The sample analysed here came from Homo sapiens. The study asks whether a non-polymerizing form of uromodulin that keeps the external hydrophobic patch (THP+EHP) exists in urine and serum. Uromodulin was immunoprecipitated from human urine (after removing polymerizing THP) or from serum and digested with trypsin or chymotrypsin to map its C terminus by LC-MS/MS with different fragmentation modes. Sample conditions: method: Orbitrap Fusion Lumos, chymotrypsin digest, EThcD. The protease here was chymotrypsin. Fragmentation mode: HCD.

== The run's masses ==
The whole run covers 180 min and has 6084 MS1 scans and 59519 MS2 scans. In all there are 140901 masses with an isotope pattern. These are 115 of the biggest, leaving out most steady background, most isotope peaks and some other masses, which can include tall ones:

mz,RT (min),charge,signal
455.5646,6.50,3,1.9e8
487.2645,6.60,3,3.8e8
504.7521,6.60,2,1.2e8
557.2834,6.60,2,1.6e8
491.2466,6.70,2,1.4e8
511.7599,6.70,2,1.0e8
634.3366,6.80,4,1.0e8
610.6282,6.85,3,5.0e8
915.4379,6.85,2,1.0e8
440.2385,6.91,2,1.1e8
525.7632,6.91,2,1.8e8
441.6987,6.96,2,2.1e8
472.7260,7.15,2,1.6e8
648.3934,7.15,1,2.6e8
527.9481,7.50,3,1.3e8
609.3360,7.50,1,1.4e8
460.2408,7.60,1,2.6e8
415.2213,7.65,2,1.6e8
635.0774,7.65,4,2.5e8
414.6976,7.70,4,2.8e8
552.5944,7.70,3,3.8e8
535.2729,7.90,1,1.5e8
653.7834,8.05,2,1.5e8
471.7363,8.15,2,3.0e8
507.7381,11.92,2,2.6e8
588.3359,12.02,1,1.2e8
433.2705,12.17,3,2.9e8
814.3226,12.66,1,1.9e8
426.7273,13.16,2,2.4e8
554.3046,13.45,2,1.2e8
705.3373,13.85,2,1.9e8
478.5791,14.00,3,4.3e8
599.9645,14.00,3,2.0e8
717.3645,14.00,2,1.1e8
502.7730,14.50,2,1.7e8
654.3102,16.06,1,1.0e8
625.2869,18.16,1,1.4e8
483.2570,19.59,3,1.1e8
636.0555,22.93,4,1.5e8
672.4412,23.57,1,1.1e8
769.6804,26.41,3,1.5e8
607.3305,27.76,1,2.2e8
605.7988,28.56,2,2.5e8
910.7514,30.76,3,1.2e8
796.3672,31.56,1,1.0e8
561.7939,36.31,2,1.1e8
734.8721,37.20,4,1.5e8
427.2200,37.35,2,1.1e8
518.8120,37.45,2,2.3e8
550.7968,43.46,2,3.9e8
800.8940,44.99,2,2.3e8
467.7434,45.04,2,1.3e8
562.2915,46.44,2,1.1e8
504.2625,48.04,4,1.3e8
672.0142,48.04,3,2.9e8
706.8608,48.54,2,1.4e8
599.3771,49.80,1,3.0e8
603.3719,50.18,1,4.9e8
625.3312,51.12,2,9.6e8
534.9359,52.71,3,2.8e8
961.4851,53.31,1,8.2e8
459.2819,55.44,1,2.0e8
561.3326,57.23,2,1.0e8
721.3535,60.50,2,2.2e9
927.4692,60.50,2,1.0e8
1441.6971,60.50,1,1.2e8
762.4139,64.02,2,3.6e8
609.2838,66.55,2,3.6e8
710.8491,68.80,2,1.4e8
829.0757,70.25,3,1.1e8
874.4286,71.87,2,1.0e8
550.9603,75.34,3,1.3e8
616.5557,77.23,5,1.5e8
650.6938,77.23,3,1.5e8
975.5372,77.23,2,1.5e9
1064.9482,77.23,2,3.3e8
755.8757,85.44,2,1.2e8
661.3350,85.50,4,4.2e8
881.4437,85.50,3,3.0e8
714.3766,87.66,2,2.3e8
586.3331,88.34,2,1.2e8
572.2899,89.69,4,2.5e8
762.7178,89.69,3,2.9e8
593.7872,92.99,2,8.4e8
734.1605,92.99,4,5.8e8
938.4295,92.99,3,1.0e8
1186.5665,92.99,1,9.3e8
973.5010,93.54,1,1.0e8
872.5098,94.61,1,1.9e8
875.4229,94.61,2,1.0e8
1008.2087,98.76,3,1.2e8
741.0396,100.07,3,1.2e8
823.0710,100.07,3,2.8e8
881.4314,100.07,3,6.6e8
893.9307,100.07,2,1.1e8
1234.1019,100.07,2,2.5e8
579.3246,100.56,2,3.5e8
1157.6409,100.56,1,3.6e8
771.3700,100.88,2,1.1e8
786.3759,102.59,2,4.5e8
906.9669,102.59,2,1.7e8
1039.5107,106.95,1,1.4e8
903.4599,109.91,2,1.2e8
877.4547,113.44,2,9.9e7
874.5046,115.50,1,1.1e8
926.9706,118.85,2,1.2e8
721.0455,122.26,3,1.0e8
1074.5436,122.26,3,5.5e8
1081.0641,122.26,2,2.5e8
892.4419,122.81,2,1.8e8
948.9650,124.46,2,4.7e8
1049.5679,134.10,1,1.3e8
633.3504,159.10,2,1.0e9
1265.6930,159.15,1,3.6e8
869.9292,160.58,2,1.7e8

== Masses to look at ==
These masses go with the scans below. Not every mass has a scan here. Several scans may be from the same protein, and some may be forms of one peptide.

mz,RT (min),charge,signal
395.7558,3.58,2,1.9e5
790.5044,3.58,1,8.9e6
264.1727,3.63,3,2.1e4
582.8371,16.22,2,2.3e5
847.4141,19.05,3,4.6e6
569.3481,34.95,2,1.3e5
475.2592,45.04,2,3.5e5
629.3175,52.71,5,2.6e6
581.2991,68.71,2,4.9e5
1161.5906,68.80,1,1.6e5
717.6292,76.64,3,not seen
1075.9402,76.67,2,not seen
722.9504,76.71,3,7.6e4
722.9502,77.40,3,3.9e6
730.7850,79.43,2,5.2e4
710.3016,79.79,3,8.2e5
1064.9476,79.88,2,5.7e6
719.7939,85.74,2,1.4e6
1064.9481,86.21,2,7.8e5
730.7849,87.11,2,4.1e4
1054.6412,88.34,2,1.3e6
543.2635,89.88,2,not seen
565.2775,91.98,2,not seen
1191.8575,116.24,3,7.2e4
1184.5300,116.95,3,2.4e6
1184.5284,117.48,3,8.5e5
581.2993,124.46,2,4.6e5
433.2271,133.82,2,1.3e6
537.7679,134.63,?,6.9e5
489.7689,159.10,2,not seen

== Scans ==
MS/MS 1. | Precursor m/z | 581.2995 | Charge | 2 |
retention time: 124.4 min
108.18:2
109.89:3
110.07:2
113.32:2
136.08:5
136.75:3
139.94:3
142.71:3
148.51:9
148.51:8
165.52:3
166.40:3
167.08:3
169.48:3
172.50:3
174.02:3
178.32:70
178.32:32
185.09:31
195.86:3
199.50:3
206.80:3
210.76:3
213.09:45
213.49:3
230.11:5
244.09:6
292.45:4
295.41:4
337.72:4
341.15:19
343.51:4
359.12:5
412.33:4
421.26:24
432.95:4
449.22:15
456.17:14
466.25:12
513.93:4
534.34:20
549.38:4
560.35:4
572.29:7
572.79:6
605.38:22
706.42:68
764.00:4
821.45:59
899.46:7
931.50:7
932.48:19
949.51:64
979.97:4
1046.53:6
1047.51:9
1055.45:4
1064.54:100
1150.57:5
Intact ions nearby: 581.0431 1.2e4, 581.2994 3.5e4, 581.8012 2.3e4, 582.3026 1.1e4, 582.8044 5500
Likeliest peptide: PDQDTAIRVF
ID confidence: 99%
Alternatives: n/a
From: Immunoglobulin heavy constant mu (IGHM, P01871) (or a close relative)
Peak identities: 421.26 -> y3+, 534.34 -> y4+, 605.38 -> y5+, 706.42 -> y6+, 821.45 -> y7+, 949.51 -> y8+, 1064.54 -> y9+, 213.09 -> b2+, 341.15 -> b3+, 456.17 -> b4+, 449.22 -> b8++, 931.50 -> y8-H2O+, 932.48 -> y8-NH3+, 466.25 -> y8-H2O++, 1046.53 -> y9-H2O+, 1047.51 -> y9-NH3+, 185.09 -> a2+, 572.29 -> p-H2O++, 572.79 -> p-NH3++, 244.09 -> internal DQ, 359.12 -> internal DQD

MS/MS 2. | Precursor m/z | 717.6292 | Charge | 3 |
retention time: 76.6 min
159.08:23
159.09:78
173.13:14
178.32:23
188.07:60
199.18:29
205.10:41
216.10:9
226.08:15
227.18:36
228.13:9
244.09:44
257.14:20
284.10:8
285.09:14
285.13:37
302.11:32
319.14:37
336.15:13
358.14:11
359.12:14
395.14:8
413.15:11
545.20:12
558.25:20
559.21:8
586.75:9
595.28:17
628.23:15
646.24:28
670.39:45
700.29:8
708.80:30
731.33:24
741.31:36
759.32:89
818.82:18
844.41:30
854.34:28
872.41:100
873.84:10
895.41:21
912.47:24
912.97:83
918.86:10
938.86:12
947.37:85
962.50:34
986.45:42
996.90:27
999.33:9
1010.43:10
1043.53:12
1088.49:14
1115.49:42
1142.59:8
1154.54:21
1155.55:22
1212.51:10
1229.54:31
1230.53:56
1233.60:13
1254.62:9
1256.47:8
Likeliest peptide: SAVGEASIC[+57.0215]EDDWNSGERF plus a sodium ion in place of a proton (+21.982 Da), site not determined
ID confidence: 40%
Alternatives: n/a
From: Immunoglobulin heavy constant mu (IGHM, P01871), if the peptide is right
Peak identities: 595.28 -> y5+, 895.41 -> y7+, 1010.43 -> y8+, 818.82 -> y13++, 854.34 -> y14++, 918.86 -> y15++, 947.37 -> y16++, 996.90 -> y17++, 159.08 -> b2+, 1256.47 -> b12+, 938.86 -> y16-NH3++, 159.09 -> imm(W)

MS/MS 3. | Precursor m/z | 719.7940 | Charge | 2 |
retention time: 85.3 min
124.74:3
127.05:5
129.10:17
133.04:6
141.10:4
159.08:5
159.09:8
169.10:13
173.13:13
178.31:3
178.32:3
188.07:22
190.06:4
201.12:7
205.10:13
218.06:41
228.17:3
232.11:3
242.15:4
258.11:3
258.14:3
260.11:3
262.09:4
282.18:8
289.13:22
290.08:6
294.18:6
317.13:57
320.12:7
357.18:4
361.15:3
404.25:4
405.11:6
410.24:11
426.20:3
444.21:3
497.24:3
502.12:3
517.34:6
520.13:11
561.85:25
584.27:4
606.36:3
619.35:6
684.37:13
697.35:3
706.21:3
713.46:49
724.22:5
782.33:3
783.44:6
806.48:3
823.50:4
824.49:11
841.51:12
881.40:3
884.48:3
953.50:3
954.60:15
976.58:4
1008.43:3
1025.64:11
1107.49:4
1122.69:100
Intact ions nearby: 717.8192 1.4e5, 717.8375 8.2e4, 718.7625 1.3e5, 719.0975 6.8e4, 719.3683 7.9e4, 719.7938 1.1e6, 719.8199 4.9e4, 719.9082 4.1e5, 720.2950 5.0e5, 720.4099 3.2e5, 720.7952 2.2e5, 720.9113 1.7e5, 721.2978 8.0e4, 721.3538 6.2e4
Likeliest peptide: SAVGEASIC[+57.0215]EDDW
ID confidence: 90%
Alternatives: n/a
From: Immunoglobulin heavy constant mu (IGHM, P01871)
Peak identities: 205.10 -> y1+, 320.12 -> y2+, 724.22 -> y5+, 159.08 -> b2+, 258.14 -> b3+, 444.21 -> b5+, 706.21 -> y5-H2O+, 426.20 -> b5-H2O+, 497.24 -> b6-H2O+, 584.27 -> b7-H2O+, 697.35 -> b8-H2O+, 133.04 -> imm(C(cam)), 159.09 -> imm(W)

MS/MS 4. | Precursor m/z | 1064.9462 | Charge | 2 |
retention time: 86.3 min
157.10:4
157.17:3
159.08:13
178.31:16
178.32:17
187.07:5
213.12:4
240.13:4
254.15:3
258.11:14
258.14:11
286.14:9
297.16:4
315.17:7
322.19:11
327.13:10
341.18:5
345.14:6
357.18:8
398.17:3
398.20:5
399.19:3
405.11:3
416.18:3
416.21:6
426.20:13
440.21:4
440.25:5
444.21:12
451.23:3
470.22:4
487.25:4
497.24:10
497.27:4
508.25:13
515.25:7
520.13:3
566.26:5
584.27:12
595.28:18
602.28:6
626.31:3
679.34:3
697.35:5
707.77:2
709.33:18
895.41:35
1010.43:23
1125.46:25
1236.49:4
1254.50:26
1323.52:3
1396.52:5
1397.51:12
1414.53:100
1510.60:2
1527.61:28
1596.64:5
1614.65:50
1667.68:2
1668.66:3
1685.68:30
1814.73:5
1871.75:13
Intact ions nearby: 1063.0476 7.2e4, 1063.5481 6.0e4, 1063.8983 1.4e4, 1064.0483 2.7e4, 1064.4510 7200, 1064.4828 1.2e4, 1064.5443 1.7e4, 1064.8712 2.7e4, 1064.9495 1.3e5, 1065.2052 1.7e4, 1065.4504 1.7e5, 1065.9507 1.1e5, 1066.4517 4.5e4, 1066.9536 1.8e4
Against scan 3, the neutral mass is about 690.30 Da heavier. The peaks in common include that scan's b2+, b3+ and b5+. Moved by the same mass: that scan's y1+ to 895.41 (y7+ here), y2+ to 1010.43 (y8+ here), y5+ to 1414.53 (y11+ here).
Likeliest peptide: SAVGEASIC[+57.0215]EDDWNSGERF
ID confidence: 99%
Alternatives: n/a
From: Immunoglobulin heavy constant mu (IGHM, P01871)
Peak identities: 322.19 -> y2+, 451.23 -> y3+, 508.25 -> y4+, 595.28 -> y5+, 709.33 -> y6+, 895.41 -> y7+, 1010.43 -> y8+, 1125.46 -> y9+, 1254.50 -> y10+, 1414.53 -> y11+, 707.77 -> y11++, 1527.61 -> y12+, 1614.65 -> y13+, 1685.68 -> y14+, 1814.73 -> y15+, 1871.75 -> y16+, 159.08 -> b2+, 258.14 -> b3+, 315.17 -> b4+, 444.21 -> b5+, 515.25 -> b6+, 602.28 -> b7+, 1236.49 -> y10-H2O+, 1396.52 -> y11-H2O+, 1397.51 -> y11-NH3+, 1510.60 -> y12-NH3+, 1596.64 -> y13-H2O+, 1667.68 -> y14-H2O+, 1668.66 -> y14-NH3+, 240.13 -> b3-H2O+, 297.16 -> b4-H2O+, 426.20 -> b5-H2O+, 497.24 -> b6-H2O+, 584.27 -> b7-H2O+, 697.35 -> b8-H2O+, 416.21 -> a5+, 487.25 -> a6+, 157.10 -> internal VG, 187.07 -> internal GE, 258.11 -> internal GEA, 286.14 -> internal VGE, 345.14 -> internal GEAS, 357.18 -> internal AVGE, 405.11 -> internal C[+57.0215]ED, 520.13 -> internal C[+57.0215]EDD

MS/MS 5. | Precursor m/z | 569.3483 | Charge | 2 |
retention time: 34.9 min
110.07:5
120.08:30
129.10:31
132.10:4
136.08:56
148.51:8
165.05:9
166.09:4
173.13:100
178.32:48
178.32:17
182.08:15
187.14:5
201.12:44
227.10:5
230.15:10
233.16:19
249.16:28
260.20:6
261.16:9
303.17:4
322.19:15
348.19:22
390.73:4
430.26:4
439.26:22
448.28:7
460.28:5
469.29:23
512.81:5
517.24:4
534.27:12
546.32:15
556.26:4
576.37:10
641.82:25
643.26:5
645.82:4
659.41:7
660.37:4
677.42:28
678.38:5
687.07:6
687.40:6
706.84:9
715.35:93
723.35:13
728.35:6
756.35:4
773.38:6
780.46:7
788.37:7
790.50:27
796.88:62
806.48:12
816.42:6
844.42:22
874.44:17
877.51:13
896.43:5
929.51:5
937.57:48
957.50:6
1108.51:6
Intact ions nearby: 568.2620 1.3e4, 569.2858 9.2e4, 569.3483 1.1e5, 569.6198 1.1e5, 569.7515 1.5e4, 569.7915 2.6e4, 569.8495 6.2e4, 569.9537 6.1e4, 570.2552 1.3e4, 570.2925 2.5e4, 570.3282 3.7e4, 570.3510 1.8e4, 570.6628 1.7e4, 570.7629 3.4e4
Likeliest peptide: SIFLTKSTKL
ID confidence: 99%
Alternatives: n/a
From: Immunoglobulin heavy constant mu (IGHM, P01871) (or a close relative)
Peak identities: 132.10 -> y1+, 260.20 -> y2+, 448.28 -> y4+, 576.37 -> y5+, 677.42 -> y6+, 790.50 -> y7+, 937.57 -> y8+, 469.29 -> y8++, 201.12 -> b2+, 348.19 -> b3+, 430.26 -> y4-H2O+, 659.41 -> y6-H2O+, 460.28 -> y8-H2O++, 173.13 -> a2+, 120.08 -> imm(F)

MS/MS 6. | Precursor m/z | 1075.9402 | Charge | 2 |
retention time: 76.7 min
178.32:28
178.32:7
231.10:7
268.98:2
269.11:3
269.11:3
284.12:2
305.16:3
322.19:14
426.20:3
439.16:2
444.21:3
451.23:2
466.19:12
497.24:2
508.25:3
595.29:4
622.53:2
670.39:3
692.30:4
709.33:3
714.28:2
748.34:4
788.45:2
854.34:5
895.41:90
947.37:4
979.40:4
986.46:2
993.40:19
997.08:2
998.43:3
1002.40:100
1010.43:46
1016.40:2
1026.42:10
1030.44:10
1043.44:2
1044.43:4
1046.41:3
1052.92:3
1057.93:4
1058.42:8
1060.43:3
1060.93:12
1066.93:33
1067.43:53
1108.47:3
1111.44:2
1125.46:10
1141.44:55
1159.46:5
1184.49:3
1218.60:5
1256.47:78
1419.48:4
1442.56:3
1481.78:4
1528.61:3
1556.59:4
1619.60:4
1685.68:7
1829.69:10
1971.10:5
Against scan 4, the neutral mass is about 21.99 Da heavier. The peaks in common include scan 4's y3+, y4+, y5+, y6+, y7+, y8+, y9+ and y14+. Shifted by that mass: that scan's b5+ to 466.19.
Likeliest peptide: SAVGEASIC[+57.0215]EDDWNSGERF and a sodium ion in place of a proton (+21.982 Da), position not fixed by the fragments
ID confidence: 90%
Alternatives: n/a
From: Immunoglobulin heavy constant mu (IGHM, P01871)
Peak identities: 322.19 -> y2+, 451.23 -> y3+, 508.25 -> y4+, 595.29 -> y5+, 709.33 -> y6+, 895.41 -> y7+, 1010.43 -> y8+, 1125.46 -> y9+, 1685.68 -> y14+, 947.37 -> y16++, 466.19 -> b5+, 1026.42 -> b10+, 1141.44 -> b11+, 1256.47 -> b12+, 1442.56 -> b13+, 1556.59 -> b14+, 1829.69 -> b17+, 993.40 -> b18++, 305.16 -> y2-NH3+, 692.30 -> y6-NH3+, 998.43 -> a10+, 1528.61 -> a14+, 1066.93 -> p-H2O++, 1067.43 -> p-NH3++

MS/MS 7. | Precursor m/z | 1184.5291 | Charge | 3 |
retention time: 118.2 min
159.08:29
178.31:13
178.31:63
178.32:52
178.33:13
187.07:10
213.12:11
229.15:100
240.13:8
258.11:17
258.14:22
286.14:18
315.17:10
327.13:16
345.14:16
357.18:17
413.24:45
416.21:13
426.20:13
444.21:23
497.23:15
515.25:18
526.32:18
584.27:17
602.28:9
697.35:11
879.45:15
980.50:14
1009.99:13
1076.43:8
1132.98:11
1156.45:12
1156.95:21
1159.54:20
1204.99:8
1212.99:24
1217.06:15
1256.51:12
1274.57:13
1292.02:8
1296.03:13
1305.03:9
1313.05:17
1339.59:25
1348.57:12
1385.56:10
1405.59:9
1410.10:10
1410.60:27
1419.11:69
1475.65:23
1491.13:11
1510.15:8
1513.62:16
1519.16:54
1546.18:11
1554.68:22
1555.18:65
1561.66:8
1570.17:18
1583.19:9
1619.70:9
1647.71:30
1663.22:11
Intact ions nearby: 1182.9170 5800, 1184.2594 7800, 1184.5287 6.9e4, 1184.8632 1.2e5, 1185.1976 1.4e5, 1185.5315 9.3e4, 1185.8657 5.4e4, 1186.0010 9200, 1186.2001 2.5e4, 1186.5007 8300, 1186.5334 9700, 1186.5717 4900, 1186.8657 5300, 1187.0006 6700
Compared with scan 4, this peptide measures about 1422.69 Da heavier. Shared peaks include scan 4's b2+, b3+, b4+, b5+, b6+ and b7+. Shifted by that mass, divided by the ion's charge: that scan's y11++ to 1419.11 (y24++ here).
Likeliest peptide: SAVGEASIC[+57.0215]EDDWNSGERFTC[+57.0215]TVTHTDLPSPL
ID confidence: 99%
Alternatives: n/a
From: Immunoglobulin heavy constant mu (IGHM, P01871)
Peak identities: 229.15 -> y2+, 413.24 -> y4+, 526.32 -> y5+, 879.45 -> y8+, 980.50 -> y9+, 1159.54 -> y20++, 1217.06 -> y21++, 1274.57 -> y22++, 1419.11 -> y24++, 1475.65 -> y25++, 1519.16 -> y26++, 1554.68 -> y27++, 1647.71 -> y29++, 159.08 -> b2+, 258.14 -> b3+, 315.17 -> b4+, 444.21 -> b5+, 515.25 -> b6+, 602.28 -> b7+, 1405.59 -> b25++, 1513.62 -> b27++, 1570.17 -> b28++, 1410.10 -> y24-H2O++, 1410.60 -> y24-NH3++, 1510.15 -> y26-H2O++, 1546.18 -> y27-NH3++, 240.13 -> b3-H2O+, 426.20 -> b5-H2O+, 497.23 -> b6-H2O+, 584.27 -> b7-H2O+, 697.35 -> b8-H2O+, 1561.66 -> b28-NH3++, 416.21 -> a5+, 187.07 -> internal GE, 258.11 -> internal GEA, 286.14 -> internal VGE, 345.14 -> internal GEAS, 357.18 -> internal AVGE, 1555.18 -> y27++ M+1

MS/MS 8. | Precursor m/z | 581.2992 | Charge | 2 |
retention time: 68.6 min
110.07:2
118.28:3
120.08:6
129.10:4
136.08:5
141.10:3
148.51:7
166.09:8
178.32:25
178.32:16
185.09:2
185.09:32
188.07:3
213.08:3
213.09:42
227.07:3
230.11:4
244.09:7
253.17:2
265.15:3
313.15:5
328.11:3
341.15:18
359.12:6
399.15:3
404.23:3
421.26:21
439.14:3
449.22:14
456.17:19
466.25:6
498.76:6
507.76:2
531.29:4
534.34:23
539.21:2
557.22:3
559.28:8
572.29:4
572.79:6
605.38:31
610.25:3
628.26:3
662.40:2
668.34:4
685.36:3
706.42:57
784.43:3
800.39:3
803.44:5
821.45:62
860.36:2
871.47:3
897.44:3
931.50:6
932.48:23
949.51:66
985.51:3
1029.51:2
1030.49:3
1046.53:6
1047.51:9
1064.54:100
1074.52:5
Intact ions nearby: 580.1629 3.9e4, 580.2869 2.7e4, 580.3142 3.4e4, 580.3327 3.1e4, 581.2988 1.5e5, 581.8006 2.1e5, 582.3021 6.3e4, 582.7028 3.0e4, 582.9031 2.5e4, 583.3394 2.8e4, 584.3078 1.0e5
The same precursor as scan 1, but 56 min earlier. Recurring here: that scan's b8++, y3+, y4+, y5+, y6+, y7+, y8+ and y9+.
Likeliest peptide: PDQDTAIRVF
ID confidence: 99%
Alternatives: n/a
From: Immunoglobulin heavy constant mu (IGHM, P01871) (or a close relative)
Peak identities: 166.09 -> y1+, 265.15 -> y2+, 421.26 -> y3+, 534.34 -> y4+, 605.38 -> y5+, 706.42 -> y6+, 821.45 -> y7+, 949.51 -> y8+, 1064.54 -> y9+, 213.09 -> b2+, 341.15 -> b3+, 456.17 -> b4+, 557.22 -> b5+, 628.26 -> b6+, 897.44 -> b8+, 449.22 -> b8++, 498.76 -> b9++, 404.23 -> y3-NH3+, 803.44 -> y7-H2O+, 931.50 -> y8-H2O+, 932.48 -> y8-NH3+, 466.25 -> y8-H2O++, 1046.53 -> y9-H2O+, 1047.51 -> y9-NH3+, 439.14 -> b4-NH3+, 539.21 -> b5-H2O+, 610.25 -> b6-H2O+, 185.09 -> a2+, 313.15 -> a3+, 572.29 -> p-H2O++, 572.79 -> p-NH3++, 244.09 -> internal DQ, 359.12 -> internal DQD, 120.08 -> imm(F)

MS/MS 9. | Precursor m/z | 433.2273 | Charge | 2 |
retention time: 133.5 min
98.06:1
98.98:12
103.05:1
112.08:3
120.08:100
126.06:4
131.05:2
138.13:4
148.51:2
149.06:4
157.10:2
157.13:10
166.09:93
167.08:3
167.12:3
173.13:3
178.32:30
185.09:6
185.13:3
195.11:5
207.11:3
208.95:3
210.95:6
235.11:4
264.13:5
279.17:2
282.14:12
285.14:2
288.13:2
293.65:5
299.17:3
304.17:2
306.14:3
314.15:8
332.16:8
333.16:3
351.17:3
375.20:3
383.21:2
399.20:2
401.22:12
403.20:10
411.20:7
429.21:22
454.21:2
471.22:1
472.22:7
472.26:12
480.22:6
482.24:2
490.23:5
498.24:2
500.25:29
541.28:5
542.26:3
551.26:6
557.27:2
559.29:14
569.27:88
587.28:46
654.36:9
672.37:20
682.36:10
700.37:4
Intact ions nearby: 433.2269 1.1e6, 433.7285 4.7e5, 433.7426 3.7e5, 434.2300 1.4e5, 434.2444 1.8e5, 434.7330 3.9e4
Likeliest peptide: PPSFASIF
ID confidence: 99%
Alternatives: n/a
From: Immunoglobulin heavy constant mu (IGHM, P01871) (or a close relative)
Peak identities: 166.09 -> y1+, 279.17 -> y2+, 195.11 -> b2+, 282.14 -> b3+, 429.21 -> b4+, 500.25 -> b5+, 587.28 -> b6+, 700.37 -> b7+, 264.13 -> b3-H2O+, 411.20 -> b4-H2O+, 482.24 -> b5-H2O+, 569.27 -> b6-H2O+, 682.36 -> b7-H2O+, 167.12 -> a2+, 401.22 -> a4+, 472.26 -> a5+, 559.29 -> a6+, 672.37 -> a7+, 157.10 -> internal PS-CO, 167.08 -> internal PS-H2O, 185.09 -> internal PS, 207.11 -> internal SF-CO, 235.11 -> internal SF, 288.13 -> internal SFA-H2O, 306.14 -> internal SFA, 314.15 -> internal PSF-H2O, 332.16 -> internal PSF, 403.20 -> internal PSFA, 490.23 -> internal PSFAS, 120.08 -> imm(F)

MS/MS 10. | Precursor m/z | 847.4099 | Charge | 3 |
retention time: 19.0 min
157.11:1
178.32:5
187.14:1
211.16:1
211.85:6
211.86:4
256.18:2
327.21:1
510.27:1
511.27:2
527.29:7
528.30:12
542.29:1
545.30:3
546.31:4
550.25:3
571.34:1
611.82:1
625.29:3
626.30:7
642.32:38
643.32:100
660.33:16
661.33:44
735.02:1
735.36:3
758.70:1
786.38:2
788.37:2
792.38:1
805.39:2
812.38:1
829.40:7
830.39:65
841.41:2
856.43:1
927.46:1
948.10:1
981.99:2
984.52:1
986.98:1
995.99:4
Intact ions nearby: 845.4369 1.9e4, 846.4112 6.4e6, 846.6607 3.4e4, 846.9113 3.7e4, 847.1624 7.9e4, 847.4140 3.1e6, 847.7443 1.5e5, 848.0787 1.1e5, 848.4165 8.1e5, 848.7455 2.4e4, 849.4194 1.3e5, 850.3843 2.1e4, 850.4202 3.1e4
Likeliest peptide: TRQNGEAVKTHTNISESHPN[+0.9840]ATF
ID confidence: 55%
Alternatives: n/a
From: Immunoglobulin heavy constant mu (IGHM, P01871), if the peptide is right
Peak identities: 550.25 -> y5+, 856.43 -> b8+, 984.52 -> b9+, 611.82 -> b11++, 927.46 -> b17++, 995.99 -> b18++, 986.98 -> b18-H2O++, 841.41 -> p-H2O+++

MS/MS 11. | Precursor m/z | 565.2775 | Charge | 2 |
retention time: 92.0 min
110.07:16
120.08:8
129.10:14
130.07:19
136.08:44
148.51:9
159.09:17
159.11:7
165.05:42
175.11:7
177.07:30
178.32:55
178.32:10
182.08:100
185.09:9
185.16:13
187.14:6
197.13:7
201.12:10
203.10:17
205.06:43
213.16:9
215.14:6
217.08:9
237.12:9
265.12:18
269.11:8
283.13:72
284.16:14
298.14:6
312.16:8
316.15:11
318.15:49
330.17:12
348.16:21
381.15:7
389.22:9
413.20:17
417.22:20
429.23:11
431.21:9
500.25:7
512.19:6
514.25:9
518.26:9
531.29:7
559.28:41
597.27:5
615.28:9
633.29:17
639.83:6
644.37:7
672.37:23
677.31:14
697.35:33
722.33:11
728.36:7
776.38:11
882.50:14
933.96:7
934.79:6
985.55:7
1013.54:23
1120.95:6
Likeliest peptide: TCLVTDLTTY
ID confidence: 99%
Alternatives: n/a
From: Immunoglobulin heavy constant mu (IGHM, P01871) (or a close relative)
Peak identities: 182.08 -> y1+, 283.13 -> y2+, 205.06 -> b2+, 318.15 -> b3+, 417.22 -> b4+, 518.26 -> b5+, 633.29 -> b6+, 265.12 -> y2-H2O+, 500.25 -> b5-H2O+, 615.28 -> b6-H2O+, 728.36 -> b7-H2O+, 177.07 -> a2+, 389.22 -> a4+, 298.14 -> internal VTD-H2O, 312.16 -> internal TDL-H2O, 316.15 -> internal VTD, 330.17 -> internal TDL, 429.23 -> internal LVTD, 431.21 -> internal TDLT, 136.08 -> imm(Y)

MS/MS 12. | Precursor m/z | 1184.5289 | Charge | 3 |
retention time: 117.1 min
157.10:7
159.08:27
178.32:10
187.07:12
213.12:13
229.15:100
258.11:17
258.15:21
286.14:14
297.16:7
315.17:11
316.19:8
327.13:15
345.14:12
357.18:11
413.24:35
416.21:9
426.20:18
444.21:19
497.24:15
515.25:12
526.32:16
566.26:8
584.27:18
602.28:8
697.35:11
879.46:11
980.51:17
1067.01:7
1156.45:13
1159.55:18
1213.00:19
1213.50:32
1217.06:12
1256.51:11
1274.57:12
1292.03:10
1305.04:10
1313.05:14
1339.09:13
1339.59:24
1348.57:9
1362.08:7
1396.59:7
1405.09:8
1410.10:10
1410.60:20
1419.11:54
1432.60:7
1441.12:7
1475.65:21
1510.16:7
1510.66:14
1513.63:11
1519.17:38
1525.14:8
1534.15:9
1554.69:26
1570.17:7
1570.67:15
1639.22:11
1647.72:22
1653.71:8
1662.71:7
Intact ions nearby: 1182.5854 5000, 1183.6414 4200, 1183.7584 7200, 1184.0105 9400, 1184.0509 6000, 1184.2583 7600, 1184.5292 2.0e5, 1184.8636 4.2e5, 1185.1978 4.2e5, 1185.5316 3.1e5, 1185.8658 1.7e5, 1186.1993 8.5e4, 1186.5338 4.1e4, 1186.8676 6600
Same precursor as scan 7. The peaks in common include that scan's y20++, y21++, y22++, y24++, y25++, y26++, y27++ and y29++.
Likeliest peptide: SAVGEASIC[+57.0215]EDDWNSGERFTC[+57.0215]TVTHTDLPSPL
ID confidence: 99%
Alternatives: n/a
From: Immunoglobulin heavy constant mu (IGHM, P01871)
Peak identities: 229.15 -> y2+, 316.19 -> y3+, 413.24 -> y4+, 526.32 -> y5+, 879.46 -> y8+, 980.51 -> y9+, 1159.55 -> y20++, 1217.06 -> y21++, 1274.57 -> y22++, 1339.09 -> y23++, 1419.11 -> y24++, 1475.65 -> y25++, 1519.17 -> y26++, 1554.69 -> y27++, 1647.72 -> y29++, 159.08 -> b2+, 258.15 -> b3+, 315.17 -> b4+, 444.21 -> b5+, 515.25 -> b6+, 602.28 -> b7+, 1513.63 -> b27++, 1570.17 -> b28++, 1410.10 -> y24-H2O++, 1410.60 -> y24-NH3++, 1510.16 -> y26-H2O++, 1510.66 -> y26-NH3++, 1639.22 -> y29-NH3++, 297.16 -> b4-H2O+, 426.20 -> b5-H2O+, 497.24 -> b6-H2O+, 584.27 -> b7-H2O+, 697.35 -> b8-H2O+, 1396.59 -> b25-H2O++, 1653.71 -> b30-NH3++, 416.21 -> a5+, 157.10 -> internal VG, 187.07 -> internal GE, 258.11 -> internal GEA, 286.14 -> internal VGE, 345.14 -> internal GEAS, 357.18 -> internal AVGE, 1339.59 -> y23++ M+1, 1570.67 -> b28++ M+1

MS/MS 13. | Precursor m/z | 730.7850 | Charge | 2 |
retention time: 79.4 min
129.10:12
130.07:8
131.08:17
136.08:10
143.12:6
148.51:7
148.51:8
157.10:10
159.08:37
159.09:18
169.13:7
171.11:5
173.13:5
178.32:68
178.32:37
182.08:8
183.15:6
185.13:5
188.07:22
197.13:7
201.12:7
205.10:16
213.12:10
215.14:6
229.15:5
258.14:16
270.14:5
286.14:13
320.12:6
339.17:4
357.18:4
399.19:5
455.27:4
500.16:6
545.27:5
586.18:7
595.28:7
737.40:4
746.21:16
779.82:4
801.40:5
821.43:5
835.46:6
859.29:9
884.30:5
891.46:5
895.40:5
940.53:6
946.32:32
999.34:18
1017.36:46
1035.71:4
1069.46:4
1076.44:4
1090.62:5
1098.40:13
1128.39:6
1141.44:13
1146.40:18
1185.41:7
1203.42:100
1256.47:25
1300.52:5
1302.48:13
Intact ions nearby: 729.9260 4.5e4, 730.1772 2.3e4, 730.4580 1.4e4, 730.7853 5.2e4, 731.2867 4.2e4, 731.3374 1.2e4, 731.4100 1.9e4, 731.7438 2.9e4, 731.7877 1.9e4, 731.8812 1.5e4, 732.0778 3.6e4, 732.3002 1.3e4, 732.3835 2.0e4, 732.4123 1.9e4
Against scan 3, this peptide measures about 21.98 Da heavier. Recurring here: scan 3's b2+, b3+, y1+ and y2+. Shifted by that mass: scan 3's y5+ to 746.21.
Likeliest peptide: SAVGEASIC[+57.0215]EDDW, carrying a sodium ion in place of a proton (+21.982 Da) at an undetermined site
ID confidence: 90%
Alternatives: n/a
From: Immunoglobulin heavy constant mu (IGHM, P01871)
Peak identities: 205.10 -> y1+, 320.12 -> y2+, 586.18 -> y4+, 746.21 -> y5+, 859.29 -> y6+, 946.32 -> y7+, 1017.36 -> y8+, 1146.40 -> y9+, 1203.42 -> y10+, 1302.48 -> y11+, 159.08 -> b2+, 258.14 -> b3+, 1141.44 -> b11+, 1256.47 -> b12+, 1128.39 -> y9-H2O+, 1185.41 -> y10-H2O+, 131.08 -> a2+, 129.10 -> internal VG-CO, 143.12 -> internal AV-CO, 157.10 -> internal VG, 171.11 -> internal AV, 173.13 -> internal SI-CO, 201.12 -> internal SI, 286.14 -> internal VGE, 357.18 -> internal AVGE, 159.09 -> imm(W)

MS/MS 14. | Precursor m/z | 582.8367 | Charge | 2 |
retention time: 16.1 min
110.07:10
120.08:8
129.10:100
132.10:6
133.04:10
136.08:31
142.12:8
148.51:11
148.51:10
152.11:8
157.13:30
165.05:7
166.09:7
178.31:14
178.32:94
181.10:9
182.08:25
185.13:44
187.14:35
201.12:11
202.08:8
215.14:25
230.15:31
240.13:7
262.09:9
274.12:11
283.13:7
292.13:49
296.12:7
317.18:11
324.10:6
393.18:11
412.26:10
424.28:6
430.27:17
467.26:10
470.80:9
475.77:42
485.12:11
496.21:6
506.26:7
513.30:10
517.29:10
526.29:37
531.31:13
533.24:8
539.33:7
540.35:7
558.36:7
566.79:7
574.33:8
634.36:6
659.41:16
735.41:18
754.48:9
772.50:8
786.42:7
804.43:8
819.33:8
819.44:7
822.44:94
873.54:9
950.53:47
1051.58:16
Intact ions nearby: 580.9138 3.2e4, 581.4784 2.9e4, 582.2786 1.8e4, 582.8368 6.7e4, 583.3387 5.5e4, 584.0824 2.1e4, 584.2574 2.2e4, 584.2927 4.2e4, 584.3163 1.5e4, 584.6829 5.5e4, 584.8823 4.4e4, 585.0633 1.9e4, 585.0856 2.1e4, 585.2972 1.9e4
Likeliest peptide: LTKSTKLTC[+57.0215]L
ID confidence: 99%
Alternatives: n/a
From: Immunoglobulin heavy constant mu (IGHM, P01871) (or a close relative)
Peak identities: 132.10 -> y1+, 292.13 -> y2+, 393.18 -> y3+, 506.26 -> y4+, 634.36 -> y5+, 735.41 -> y6+, 822.44 -> y7+, 950.53 -> y8+, 475.77 -> y8++, 1051.58 -> y9+, 526.29 -> y9++, 215.14 -> b2+, 430.27 -> b4+, 531.31 -> b5+, 659.41 -> b6+, 772.50 -> b7+, 873.54 -> b8+, 517.29 -> b9++, 274.12 -> y2-H2O+, 804.43 -> y7-H2O+, 467.26 -> y8-NH3++, 412.26 -> b4-H2O+, 513.30 -> b5-H2O+, 754.48 -> b7-H2O+, 187.14 -> a2+, 230.15 -> internal TK, 262.09 -> internal TC[+57.0215], 317.18 -> internal TKS, 133.04 -> imm(C(cam))

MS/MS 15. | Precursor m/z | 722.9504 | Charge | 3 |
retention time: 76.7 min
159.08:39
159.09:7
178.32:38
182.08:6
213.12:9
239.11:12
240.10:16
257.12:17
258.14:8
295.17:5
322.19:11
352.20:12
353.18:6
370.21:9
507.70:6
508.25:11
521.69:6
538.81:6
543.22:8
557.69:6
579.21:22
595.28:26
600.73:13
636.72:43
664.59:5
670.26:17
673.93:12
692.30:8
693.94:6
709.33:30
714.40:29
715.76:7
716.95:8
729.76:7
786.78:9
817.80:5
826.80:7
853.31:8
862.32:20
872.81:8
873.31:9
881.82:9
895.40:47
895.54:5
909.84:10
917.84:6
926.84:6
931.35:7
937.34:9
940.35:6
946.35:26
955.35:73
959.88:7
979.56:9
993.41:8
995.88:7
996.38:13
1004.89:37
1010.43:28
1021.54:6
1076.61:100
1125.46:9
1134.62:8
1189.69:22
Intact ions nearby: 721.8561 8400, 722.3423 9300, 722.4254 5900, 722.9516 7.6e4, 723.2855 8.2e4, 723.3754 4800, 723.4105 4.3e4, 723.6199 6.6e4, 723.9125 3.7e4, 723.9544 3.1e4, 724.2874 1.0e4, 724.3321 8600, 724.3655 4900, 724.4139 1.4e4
Compared with scan 4, the neutral mass is about 37.95 Da heavier. Recurring here: that scan's b3+, y2+, y4+, y5+, y6+, y7+, y8+ and y9+.
Likeliest peptide: SAVGEASIC[+57.0215]EDDWNSGERF plus a calcium ion in place of two protons (+37.947 Da), site not determined
ID confidence: 90%
Alternatives: n/a
From: Immunoglobulin heavy constant mu (IGHM, P01871)
Peak identities: 322.19 -> y2+, 508.25 -> y4+, 595.28 -> y5+, 709.33 -> y6+, 895.40 -> y7+, 1010.43 -> y8+, 1125.46 -> y9+, 826.80 -> y13++, 862.32 -> y14++, 926.84 -> y15++, 955.35 -> y16++, 1004.89 -> y17++, 670.26 -> y17+++, 693.94 -> y18+++, 159.08 -> b2+, 258.14 -> b3+, 692.30 -> y6-NH3+, 993.41 -> y8-NH3+, 817.80 -> y13-H2O++, 853.31 -> y14-H2O++, 917.84 -> y15-H2O++, 946.35 -> y16-H2O++, 995.88 -> y17-H2O++, 996.38 -> y17-NH3++, 716.95 -> p-H2O+++, 159.09 -> imm(W)

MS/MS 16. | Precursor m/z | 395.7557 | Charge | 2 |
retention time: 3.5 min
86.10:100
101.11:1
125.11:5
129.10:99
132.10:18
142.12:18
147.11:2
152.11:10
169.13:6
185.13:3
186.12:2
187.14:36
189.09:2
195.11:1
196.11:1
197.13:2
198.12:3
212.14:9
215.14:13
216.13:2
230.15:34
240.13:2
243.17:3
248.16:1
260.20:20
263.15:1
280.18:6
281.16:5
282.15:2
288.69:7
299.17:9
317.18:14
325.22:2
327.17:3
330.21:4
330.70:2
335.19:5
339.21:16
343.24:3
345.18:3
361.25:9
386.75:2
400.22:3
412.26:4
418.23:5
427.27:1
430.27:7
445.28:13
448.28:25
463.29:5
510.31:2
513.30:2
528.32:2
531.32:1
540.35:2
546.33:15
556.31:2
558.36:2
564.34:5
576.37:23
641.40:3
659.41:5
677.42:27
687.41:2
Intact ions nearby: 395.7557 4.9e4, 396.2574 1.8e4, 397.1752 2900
Compared with scan 5, this peptide measures about 347.19 Da lighter. The peaks in common include scan 5's y1+, y2+, y4+, y5+ and y6+.
Likeliest peptide: LTKSTKL
ID confidence: 99%
Alternatives: n/a
From: Immunoglobulin heavy constant mu (IGHM, P01871) (or a close relative)
Peak identities: 132.10 -> y1+, 260.20 -> y2+, 361.25 -> y3+, 448.28 -> y4+, 576.37 -> y5+, 288.69 -> y5++, 677.42 -> y6+, 339.21 -> y6++, 215.14 -> b2+, 343.24 -> b3+, 430.27 -> b4+, 531.32 -> b5+, 659.41 -> b6+, 330.21 -> b6++, 243.17 -> y2-NH3+, 558.36 -> y5-H2O+, 280.18 -> y5-NH3++, 330.70 -> y6-NH3++, 197.13 -> b2-H2O+, 325.22 -> b3-H2O+, 412.26 -> b4-H2O+, 513.30 -> b5-H2O+, 641.40 -> b6-H2O+, 187.14 -> a2+, 386.75 -> p-H2O++, 189.09 -> internal ST, 198.12 -> internal KS-H2O, 212.14 -> internal TK-H2O, 216.13 -> internal KS, 230.15 -> internal TK, 299.17 -> internal TKS-H2O, 317.18 -> internal TKS, 418.23 -> internal TKST, 445.28 -> internal KSTK, 86.10 -> imm(L/I), 101.11 -> imm(K)

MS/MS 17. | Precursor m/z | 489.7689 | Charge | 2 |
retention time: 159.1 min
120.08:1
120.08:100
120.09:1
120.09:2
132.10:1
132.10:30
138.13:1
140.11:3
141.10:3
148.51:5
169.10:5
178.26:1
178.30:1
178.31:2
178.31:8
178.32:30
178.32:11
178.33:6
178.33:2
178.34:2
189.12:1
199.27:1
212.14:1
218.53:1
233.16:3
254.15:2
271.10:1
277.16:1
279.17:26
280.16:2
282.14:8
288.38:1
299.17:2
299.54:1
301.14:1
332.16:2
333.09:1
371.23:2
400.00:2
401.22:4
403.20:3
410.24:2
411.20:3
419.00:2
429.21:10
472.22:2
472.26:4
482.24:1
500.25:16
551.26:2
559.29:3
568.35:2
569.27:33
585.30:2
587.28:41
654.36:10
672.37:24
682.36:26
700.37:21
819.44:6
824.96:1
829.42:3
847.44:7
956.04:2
Compared with scan 9, this peptide measures about 113.08 Da heavier. The peaks in common include that scan's b3+, b4+, b5+, b6+ and b7+. Moved by the same mass: that scan's y1+ to 279.17 (y2+ here).
Likeliest peptide: PPSFASIFL
ID confidence: 99%
Alternatives: n/a
From: Immunoglobulin heavy constant mu (IGHM, P01871) (or a close relative)
Peak identities: 132.10 -> y1+, 279.17 -> y2+, 282.14 -> b3+, 429.21 -> b4+, 500.25 -> b5+, 587.28 -> b6+, 700.37 -> b7+, 847.44 -> b8+, 411.20 -> b4-H2O+, 482.24 -> b5-H2O+, 569.27 -> b6-H2O+, 682.36 -> b7-H2O+, 829.42 -> b8-H2O+, 254.15 -> a3+, 401.22 -> a4+, 472.26 -> a5+, 559.29 -> a6+, 672.37 -> a7+, 819.44 -> a8+, 332.16 -> internal PSF, 403.20 -> internal PSFA, 120.08 -> imm(F)

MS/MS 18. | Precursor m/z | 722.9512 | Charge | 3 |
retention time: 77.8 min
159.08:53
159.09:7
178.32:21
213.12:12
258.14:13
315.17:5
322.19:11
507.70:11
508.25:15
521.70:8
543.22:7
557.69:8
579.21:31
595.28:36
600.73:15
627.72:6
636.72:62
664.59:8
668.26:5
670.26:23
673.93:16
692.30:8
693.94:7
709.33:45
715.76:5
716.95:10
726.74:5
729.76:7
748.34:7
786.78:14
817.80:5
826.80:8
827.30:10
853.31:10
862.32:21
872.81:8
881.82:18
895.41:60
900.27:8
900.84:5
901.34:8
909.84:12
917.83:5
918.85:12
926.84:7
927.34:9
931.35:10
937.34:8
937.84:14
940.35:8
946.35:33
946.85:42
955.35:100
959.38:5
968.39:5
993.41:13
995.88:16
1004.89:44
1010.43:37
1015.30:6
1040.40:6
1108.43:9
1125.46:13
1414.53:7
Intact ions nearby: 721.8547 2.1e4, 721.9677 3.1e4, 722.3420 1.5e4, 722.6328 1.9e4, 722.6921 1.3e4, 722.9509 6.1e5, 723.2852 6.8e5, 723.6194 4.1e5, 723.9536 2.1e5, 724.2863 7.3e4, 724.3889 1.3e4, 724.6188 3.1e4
Likeliest peptide: none found

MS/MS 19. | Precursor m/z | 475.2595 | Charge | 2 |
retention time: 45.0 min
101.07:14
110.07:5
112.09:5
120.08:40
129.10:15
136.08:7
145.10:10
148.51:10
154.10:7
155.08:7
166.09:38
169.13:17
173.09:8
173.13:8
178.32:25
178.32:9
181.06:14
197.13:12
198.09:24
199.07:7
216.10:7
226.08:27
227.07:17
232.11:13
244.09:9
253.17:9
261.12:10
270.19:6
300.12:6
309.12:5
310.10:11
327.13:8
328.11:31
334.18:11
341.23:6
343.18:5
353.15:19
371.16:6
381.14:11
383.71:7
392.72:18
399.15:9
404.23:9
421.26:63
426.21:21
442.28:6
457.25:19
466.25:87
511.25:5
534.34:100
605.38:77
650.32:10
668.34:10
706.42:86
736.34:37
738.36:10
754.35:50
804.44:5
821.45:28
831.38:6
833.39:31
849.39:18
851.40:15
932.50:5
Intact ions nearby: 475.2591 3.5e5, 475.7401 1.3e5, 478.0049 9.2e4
Against scan 8, the neutral mass is about 212.08 Da lighter. Shared peaks include that scan's y1+, y3+, y4+, y5+, y6+ and y7+. Shifted by that mass, divided by the ion's charge: that scan's b4+ to 244.09 (b2+ here), b8++ to 343.18 (b6++ here), b9++ to 392.72 (b7++ here).
Likeliest peptide: QDTAIRVF
ID confidence: 99%
Alternatives: n/a
From: Immunoglobulin heavy constant mu (IGHM, P01871) (or a close relative)
Peak identities: 166.09 -> y1+, 421.26 -> y3+, 534.34 -> y4+, 605.38 -> y5+, 706.42 -> y6+, 821.45 -> y7+, 244.09 -> b2+, 343.18 -> b6++, 392.72 -> b7++, 404.23 -> y3-NH3+, 226.08 -> b2-H2O+, 227.07 -> b2-NH3+, 327.13 -> b3-H2O+, 328.11 -> b3-NH3+, 399.15 -> b4-NH3+, 511.25 -> b5-H2O+, 668.34 -> b6-NH3+, 334.18 -> b6-H2O++, 383.71 -> b7-H2O++, 101.07 -> a1+, 216.10 -> a2+, 466.25 -> p-H2O++, 145.10 -> internal TA-CO, 155.08 -> internal TA-H2O, 173.09 -> internal TA, 270.19 -> internal IR, 341.23 -> internal AIR, 442.28 -> internal TAIR, 112.09 -> imm(R-NH3), 120.08 -> imm(F)

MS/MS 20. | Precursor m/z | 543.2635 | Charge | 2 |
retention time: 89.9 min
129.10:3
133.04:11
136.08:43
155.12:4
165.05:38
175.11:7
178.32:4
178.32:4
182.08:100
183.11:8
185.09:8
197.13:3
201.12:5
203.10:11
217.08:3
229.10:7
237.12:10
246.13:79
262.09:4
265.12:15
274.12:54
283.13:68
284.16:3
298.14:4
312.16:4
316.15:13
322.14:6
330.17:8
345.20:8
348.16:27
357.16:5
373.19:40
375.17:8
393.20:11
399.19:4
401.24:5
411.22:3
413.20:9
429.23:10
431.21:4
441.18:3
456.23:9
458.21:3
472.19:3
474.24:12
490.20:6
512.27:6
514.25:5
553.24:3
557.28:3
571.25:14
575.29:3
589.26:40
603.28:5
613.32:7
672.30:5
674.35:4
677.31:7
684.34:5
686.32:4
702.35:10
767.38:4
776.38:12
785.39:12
Relative to scan 11, this peptide measures about 44.03 Da lighter. Shared peaks include scan 11's y1+ and y2+. Shifted by that mass: that scan's b3+ to 274.12 (b2+ here), b4+ to 373.19 (b3+ here), b5+ to 474.24 (b4+ here), b6+ to 589.26 (b5+ here).
Likeliest peptide: C[+57.0215]LVTDLTTY
ID confidence: 99%
Alternatives: n/a
From: Immunoglobulin heavy constant mu (IGHM, P01871) (or a close relative)
Peak identities: 182.08 -> y1+, 283.13 -> y2+, 274.12 -> b2+, 373.19 -> b3+, 474.24 -> b4+, 589.26 -> b5+, 702.35 -> b6+, 265.12 -> y2-H2O+, 456.23 -> b4-H2O+, 571.25 -> b5-H2O+, 684.34 -> b6-H2O+, 785.39 -> b7-H2O+, 133.04 -> a1+, 246.13 -> a2+, 345.20 -> a3+, 674.35 -> a6+, 175.11 -> internal TT-CO, 183.11 -> internal VT-H2O, 185.09 -> internal TT-H2O, 201.12 -> internal VT, 203.10 -> internal TT, 217.08 -> internal TD, 298.14 -> internal VTD-H2O, 312.16 -> internal TDL-H2O, 316.15 -> internal VTD, 330.17 -> internal TDL, 429.23 -> internal LVTD, 431.21 -> internal TDLT, 136.08 -> imm(Y)

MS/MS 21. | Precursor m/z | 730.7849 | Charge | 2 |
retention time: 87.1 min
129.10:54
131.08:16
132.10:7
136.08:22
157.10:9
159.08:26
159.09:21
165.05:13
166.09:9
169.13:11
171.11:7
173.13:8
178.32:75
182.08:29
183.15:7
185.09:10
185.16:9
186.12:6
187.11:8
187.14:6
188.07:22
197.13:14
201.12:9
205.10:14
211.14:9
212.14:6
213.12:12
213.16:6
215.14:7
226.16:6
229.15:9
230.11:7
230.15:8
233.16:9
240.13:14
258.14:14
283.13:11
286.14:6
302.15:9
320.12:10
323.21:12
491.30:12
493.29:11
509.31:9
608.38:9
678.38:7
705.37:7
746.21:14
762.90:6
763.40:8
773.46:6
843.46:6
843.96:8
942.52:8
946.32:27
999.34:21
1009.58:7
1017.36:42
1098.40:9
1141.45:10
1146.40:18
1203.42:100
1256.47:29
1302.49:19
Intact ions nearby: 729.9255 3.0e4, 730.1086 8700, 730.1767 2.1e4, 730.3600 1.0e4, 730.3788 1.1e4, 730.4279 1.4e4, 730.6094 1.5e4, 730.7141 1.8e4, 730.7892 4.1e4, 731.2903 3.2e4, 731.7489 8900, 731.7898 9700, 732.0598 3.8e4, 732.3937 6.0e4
The same precursor as scan 13, but 8 min later. A modification may sit on another residue here, which would move the fragments between the two sites. Recurring here: scan 13's y1+, y2+, y5+, y7+, y8+, y9+, y10+ and y11+.
Likeliest peptide: SAVGEASIC[+57.0215]EDDW and a sodium ion in place of a proton (+21.982 Da), position not fixed by the fragments
ID confidence: 90%
Alternatives: n/a
From: Immunoglobulin heavy constant mu (IGHM, P01871)
Peak identities: 205.10 -> y1+, 320.12 -> y2+, 746.21 -> y5+, 946.32 -> y7+, 1017.36 -> y8+, 1146.40 -> y9+, 1203.42 -> y10+, 1302.49 -> y11+, 159.08 -> b2+, 258.14 -> b3+, 1141.45 -> b11+, 1256.47 -> b12+, 240.13 -> b3-H2O+, 131.08 -> a2+, 230.15 -> a3+, 129.10 -> internal VG-CO, 157.10 -> internal VG, 171.11 -> internal AV, 173.13 -> internal SI-CO, 201.12 -> internal SI, 286.14 -> internal VGE, 159.09 -> imm(W)

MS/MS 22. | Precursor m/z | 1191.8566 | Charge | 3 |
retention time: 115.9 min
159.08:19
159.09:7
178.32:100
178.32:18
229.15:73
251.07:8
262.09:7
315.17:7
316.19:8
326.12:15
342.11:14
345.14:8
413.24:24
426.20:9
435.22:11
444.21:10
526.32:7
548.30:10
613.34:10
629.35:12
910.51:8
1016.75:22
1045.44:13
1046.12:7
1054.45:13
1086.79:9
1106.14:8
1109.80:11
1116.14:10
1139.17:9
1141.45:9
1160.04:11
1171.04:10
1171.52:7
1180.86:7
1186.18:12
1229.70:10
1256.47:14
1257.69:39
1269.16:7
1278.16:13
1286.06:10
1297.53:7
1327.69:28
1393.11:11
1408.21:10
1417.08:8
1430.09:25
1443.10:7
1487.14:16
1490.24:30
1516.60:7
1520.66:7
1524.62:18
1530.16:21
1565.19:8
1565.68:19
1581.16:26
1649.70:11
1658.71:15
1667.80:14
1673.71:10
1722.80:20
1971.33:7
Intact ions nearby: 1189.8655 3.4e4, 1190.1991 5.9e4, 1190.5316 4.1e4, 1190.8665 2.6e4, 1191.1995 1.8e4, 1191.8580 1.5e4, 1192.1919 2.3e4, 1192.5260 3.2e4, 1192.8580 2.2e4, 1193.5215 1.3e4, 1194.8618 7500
Likeliest peptide: SAVGEASIC[+57.0215]EDDWNSGERFTC[+57.0215]TVTHTDLPSPL plus a sodium ion in place of a proton (+21.982 Da), site not determined
ID confidence: 40%
Alternatives: n/a
From: Immunoglobulin heavy constant mu (IGHM, P01871), if the peptide is right
Peak identities: 229.15 -> y2+, 316.19 -> y3+, 413.24 -> y4+, 526.32 -> y5+, 1430.09 -> y24++, 1530.16 -> y26++, 1565.68 -> y27++, 1658.71 -> y29++, 1106.14 -> y29+++, 1139.17 -> y30+++, 159.08 -> b2+, 315.17 -> b4+, 444.21 -> b5+, 1141.45 -> b11+, 1256.47 -> b12+, 1297.53 -> b23++, 1524.62 -> b27++, 1581.16 -> b28++, 1649.70 -> y29-H2O++, 426.20 -> b5-H2O+, 1186.18 -> p-NH3+++, 345.14 -> internal GEAS, 159.09 -> imm(W)

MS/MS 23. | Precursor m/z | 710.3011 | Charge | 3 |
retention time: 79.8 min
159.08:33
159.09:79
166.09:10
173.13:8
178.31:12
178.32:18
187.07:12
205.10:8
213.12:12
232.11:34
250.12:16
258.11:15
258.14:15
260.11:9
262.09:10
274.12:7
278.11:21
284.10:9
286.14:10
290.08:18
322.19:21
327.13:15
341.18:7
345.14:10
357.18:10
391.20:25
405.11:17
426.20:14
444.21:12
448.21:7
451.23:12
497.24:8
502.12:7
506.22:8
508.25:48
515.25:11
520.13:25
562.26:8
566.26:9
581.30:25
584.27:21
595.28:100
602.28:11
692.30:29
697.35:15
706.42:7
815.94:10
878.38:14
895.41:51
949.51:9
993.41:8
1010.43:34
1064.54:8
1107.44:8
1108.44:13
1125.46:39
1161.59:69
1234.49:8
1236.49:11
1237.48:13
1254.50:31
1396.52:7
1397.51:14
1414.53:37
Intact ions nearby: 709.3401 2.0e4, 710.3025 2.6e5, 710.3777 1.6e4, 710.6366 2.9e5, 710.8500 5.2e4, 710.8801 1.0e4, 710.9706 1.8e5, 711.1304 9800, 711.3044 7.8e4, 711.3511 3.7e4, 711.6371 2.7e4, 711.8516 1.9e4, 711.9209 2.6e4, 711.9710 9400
The same neutral mass as scan 4, in a different charge state, but 7 min earlier. The peaks in common include scan 4's y3+, y4+, y5+, y7+, y8+, y9+, y10+ and y11+.
Likeliest peptide: SAVGEASIC[+57.0215]EDDWNSGERF
ID confidence: 99%
Alternatives: n/a
From: Immunoglobulin heavy constant mu (IGHM, P01871)
Peak identities: 166.09 -> y1+, 322.19 -> y2+, 451.23 -> y3+, 508.25 -> y4+, 595.28 -> y5+, 895.41 -> y7+, 1010.43 -> y8+, 1125.46 -> y9+, 1254.50 -> y10+, 1414.53 -> y11+, 159.08 -> b2+, 258.14 -> b3+, 444.21 -> b5+, 515.25 -> b6+, 602.28 -> b7+, 1234.49 -> b12+, 692.30 -> y6-NH3+, 878.38 -> y7-NH3+, 993.41 -> y8-NH3+, 1107.44 -> y9-H2O+, 1108.44 -> y9-NH3+, 1236.49 -> y10-H2O+, 1237.48 -> y10-NH3+, 1396.52 -> y11-H2O+, 1397.51 -> y11-NH3+, 426.20 -> b5-H2O+, 497.24 -> b6-H2O+, 584.27 -> b7-H2O+, 697.35 -> b8-H2O+, 187.07 -> internal GE, 258.11 -> internal GEA, 262.09 -> internal C[+57.0215]E-CO, 274.12 -> internal IC[+57.0215], 286.14 -> internal VGE, 290.08 -> internal C[+57.0215]E, 345.14 -> internal GEAS, 357.18 -> internal AVGE, 405.11 -> internal C[+57.0215]ED, 520.13 -> internal C[+57.0215]EDD, 159.09 -> imm(W)

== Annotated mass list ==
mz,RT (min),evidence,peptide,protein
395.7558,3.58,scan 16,LTKSTKL,IGHM (or a close relative)
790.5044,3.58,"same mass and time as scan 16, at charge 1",LTKSTKL,IGHM (or a close relative)
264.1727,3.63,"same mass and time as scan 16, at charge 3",LTKSTKL,IGHM (or a close relative)
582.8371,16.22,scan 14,LTKSTKLTC[+57.0215]L,IGHM (or a close relative)
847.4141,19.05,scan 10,TRQNGEAVKTHTNISESHPN[+0.9840]ATF (uncertain),"IGHM, if the peptide is right"
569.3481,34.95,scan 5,SIFLTKSTKL,IGHM (or a close relative)
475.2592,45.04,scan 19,QDTAIRVF,IGHM (or a close relative)
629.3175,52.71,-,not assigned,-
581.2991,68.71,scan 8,PDQDTAIRVF,IGHM (or a close relative)
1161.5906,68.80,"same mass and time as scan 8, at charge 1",PDQDTAIRVF,IGHM (or a close relative)
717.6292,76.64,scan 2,SAVGEASIC[+57.0215]EDDWNSGERF + a sodium ion in place of a proton (+21.982 Da) (site open) (only a guess),"IGHM, if the peptide is right"
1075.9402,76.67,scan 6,"SAVGEASIC[+57.0215]EDDWNSGERF, carrying a sodium ion in place of a proton (+21.982 Da) at an undetermined site",IGHM
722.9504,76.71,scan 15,"SAVGEASIC[+57.0215]EDDWNSGERF, carrying a calcium ion in place of two protons (+37.947 Da) at an undetermined site",IGHM
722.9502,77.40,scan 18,not assigned,-
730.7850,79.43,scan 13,SAVGEASIC[+57.0215]EDDW + a sodium ion in place of a proton (+21.982 Da) (site open),IGHM
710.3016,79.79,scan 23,SAVGEASIC[+57.0215]EDDWNSGERF,IGHM
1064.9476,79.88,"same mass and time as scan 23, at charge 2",SAVGEASIC[+57.0215]EDDWNSGERF,IGHM
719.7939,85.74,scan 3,SAVGEASIC[+57.0215]EDDW,IGHM
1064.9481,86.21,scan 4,SAVGEASIC[+57.0215]EDDWNSGERF,IGHM
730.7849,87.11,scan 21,SAVGEASIC[+57.0215]EDDW + a sodium ion in place of a proton (+21.982 Da) (site open),IGHM
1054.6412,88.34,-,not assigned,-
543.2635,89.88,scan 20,C[+57.0215]LVTDLTTY,IGHM (or a close relative)
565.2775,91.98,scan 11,TCLVTDLTTY,IGHM (or a close relative)
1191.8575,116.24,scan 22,SAVGEASIC[+57.0215]EDDWNSGERFTC[+57.0215]TVTHTDLPSPL with a sodium ion in place of a proton (+21.982 Da) (unlocalised) (only a guess),"IGHM, if the peptide is right"
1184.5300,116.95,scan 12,SAVGEASIC[+57.0215]EDDWNSGERFTC[+57.0215]TVTHTDLPSPL,IGHM
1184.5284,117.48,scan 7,SAVGEASIC[+57.0215]EDDWNSGERFTC[+57.0215]TVTHTDLPSPL,IGHM
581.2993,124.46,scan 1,PDQDTAIRVF,IGHM (or a close relative)
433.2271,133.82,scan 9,PPSFASIF,IGHM (or a close relative)
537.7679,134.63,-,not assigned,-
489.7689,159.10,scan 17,PPSFASIFL,IGHM (or a close relative)

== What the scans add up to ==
- Scans 1, 3, 4, 5, 6, 7, 8, 9, 11, 12, 13, 14, 15, 16, 17, 19, 20, 21 and 23: 12 peptides of Immunoglobulin heavy constant mu (IGHM, P01871). These scans cover residues 216-225, 228-252 and 283-314 of its 474 residues. 9 of the peptides could also come from a close relative. Scans 2, 10 and 22 may belong here too.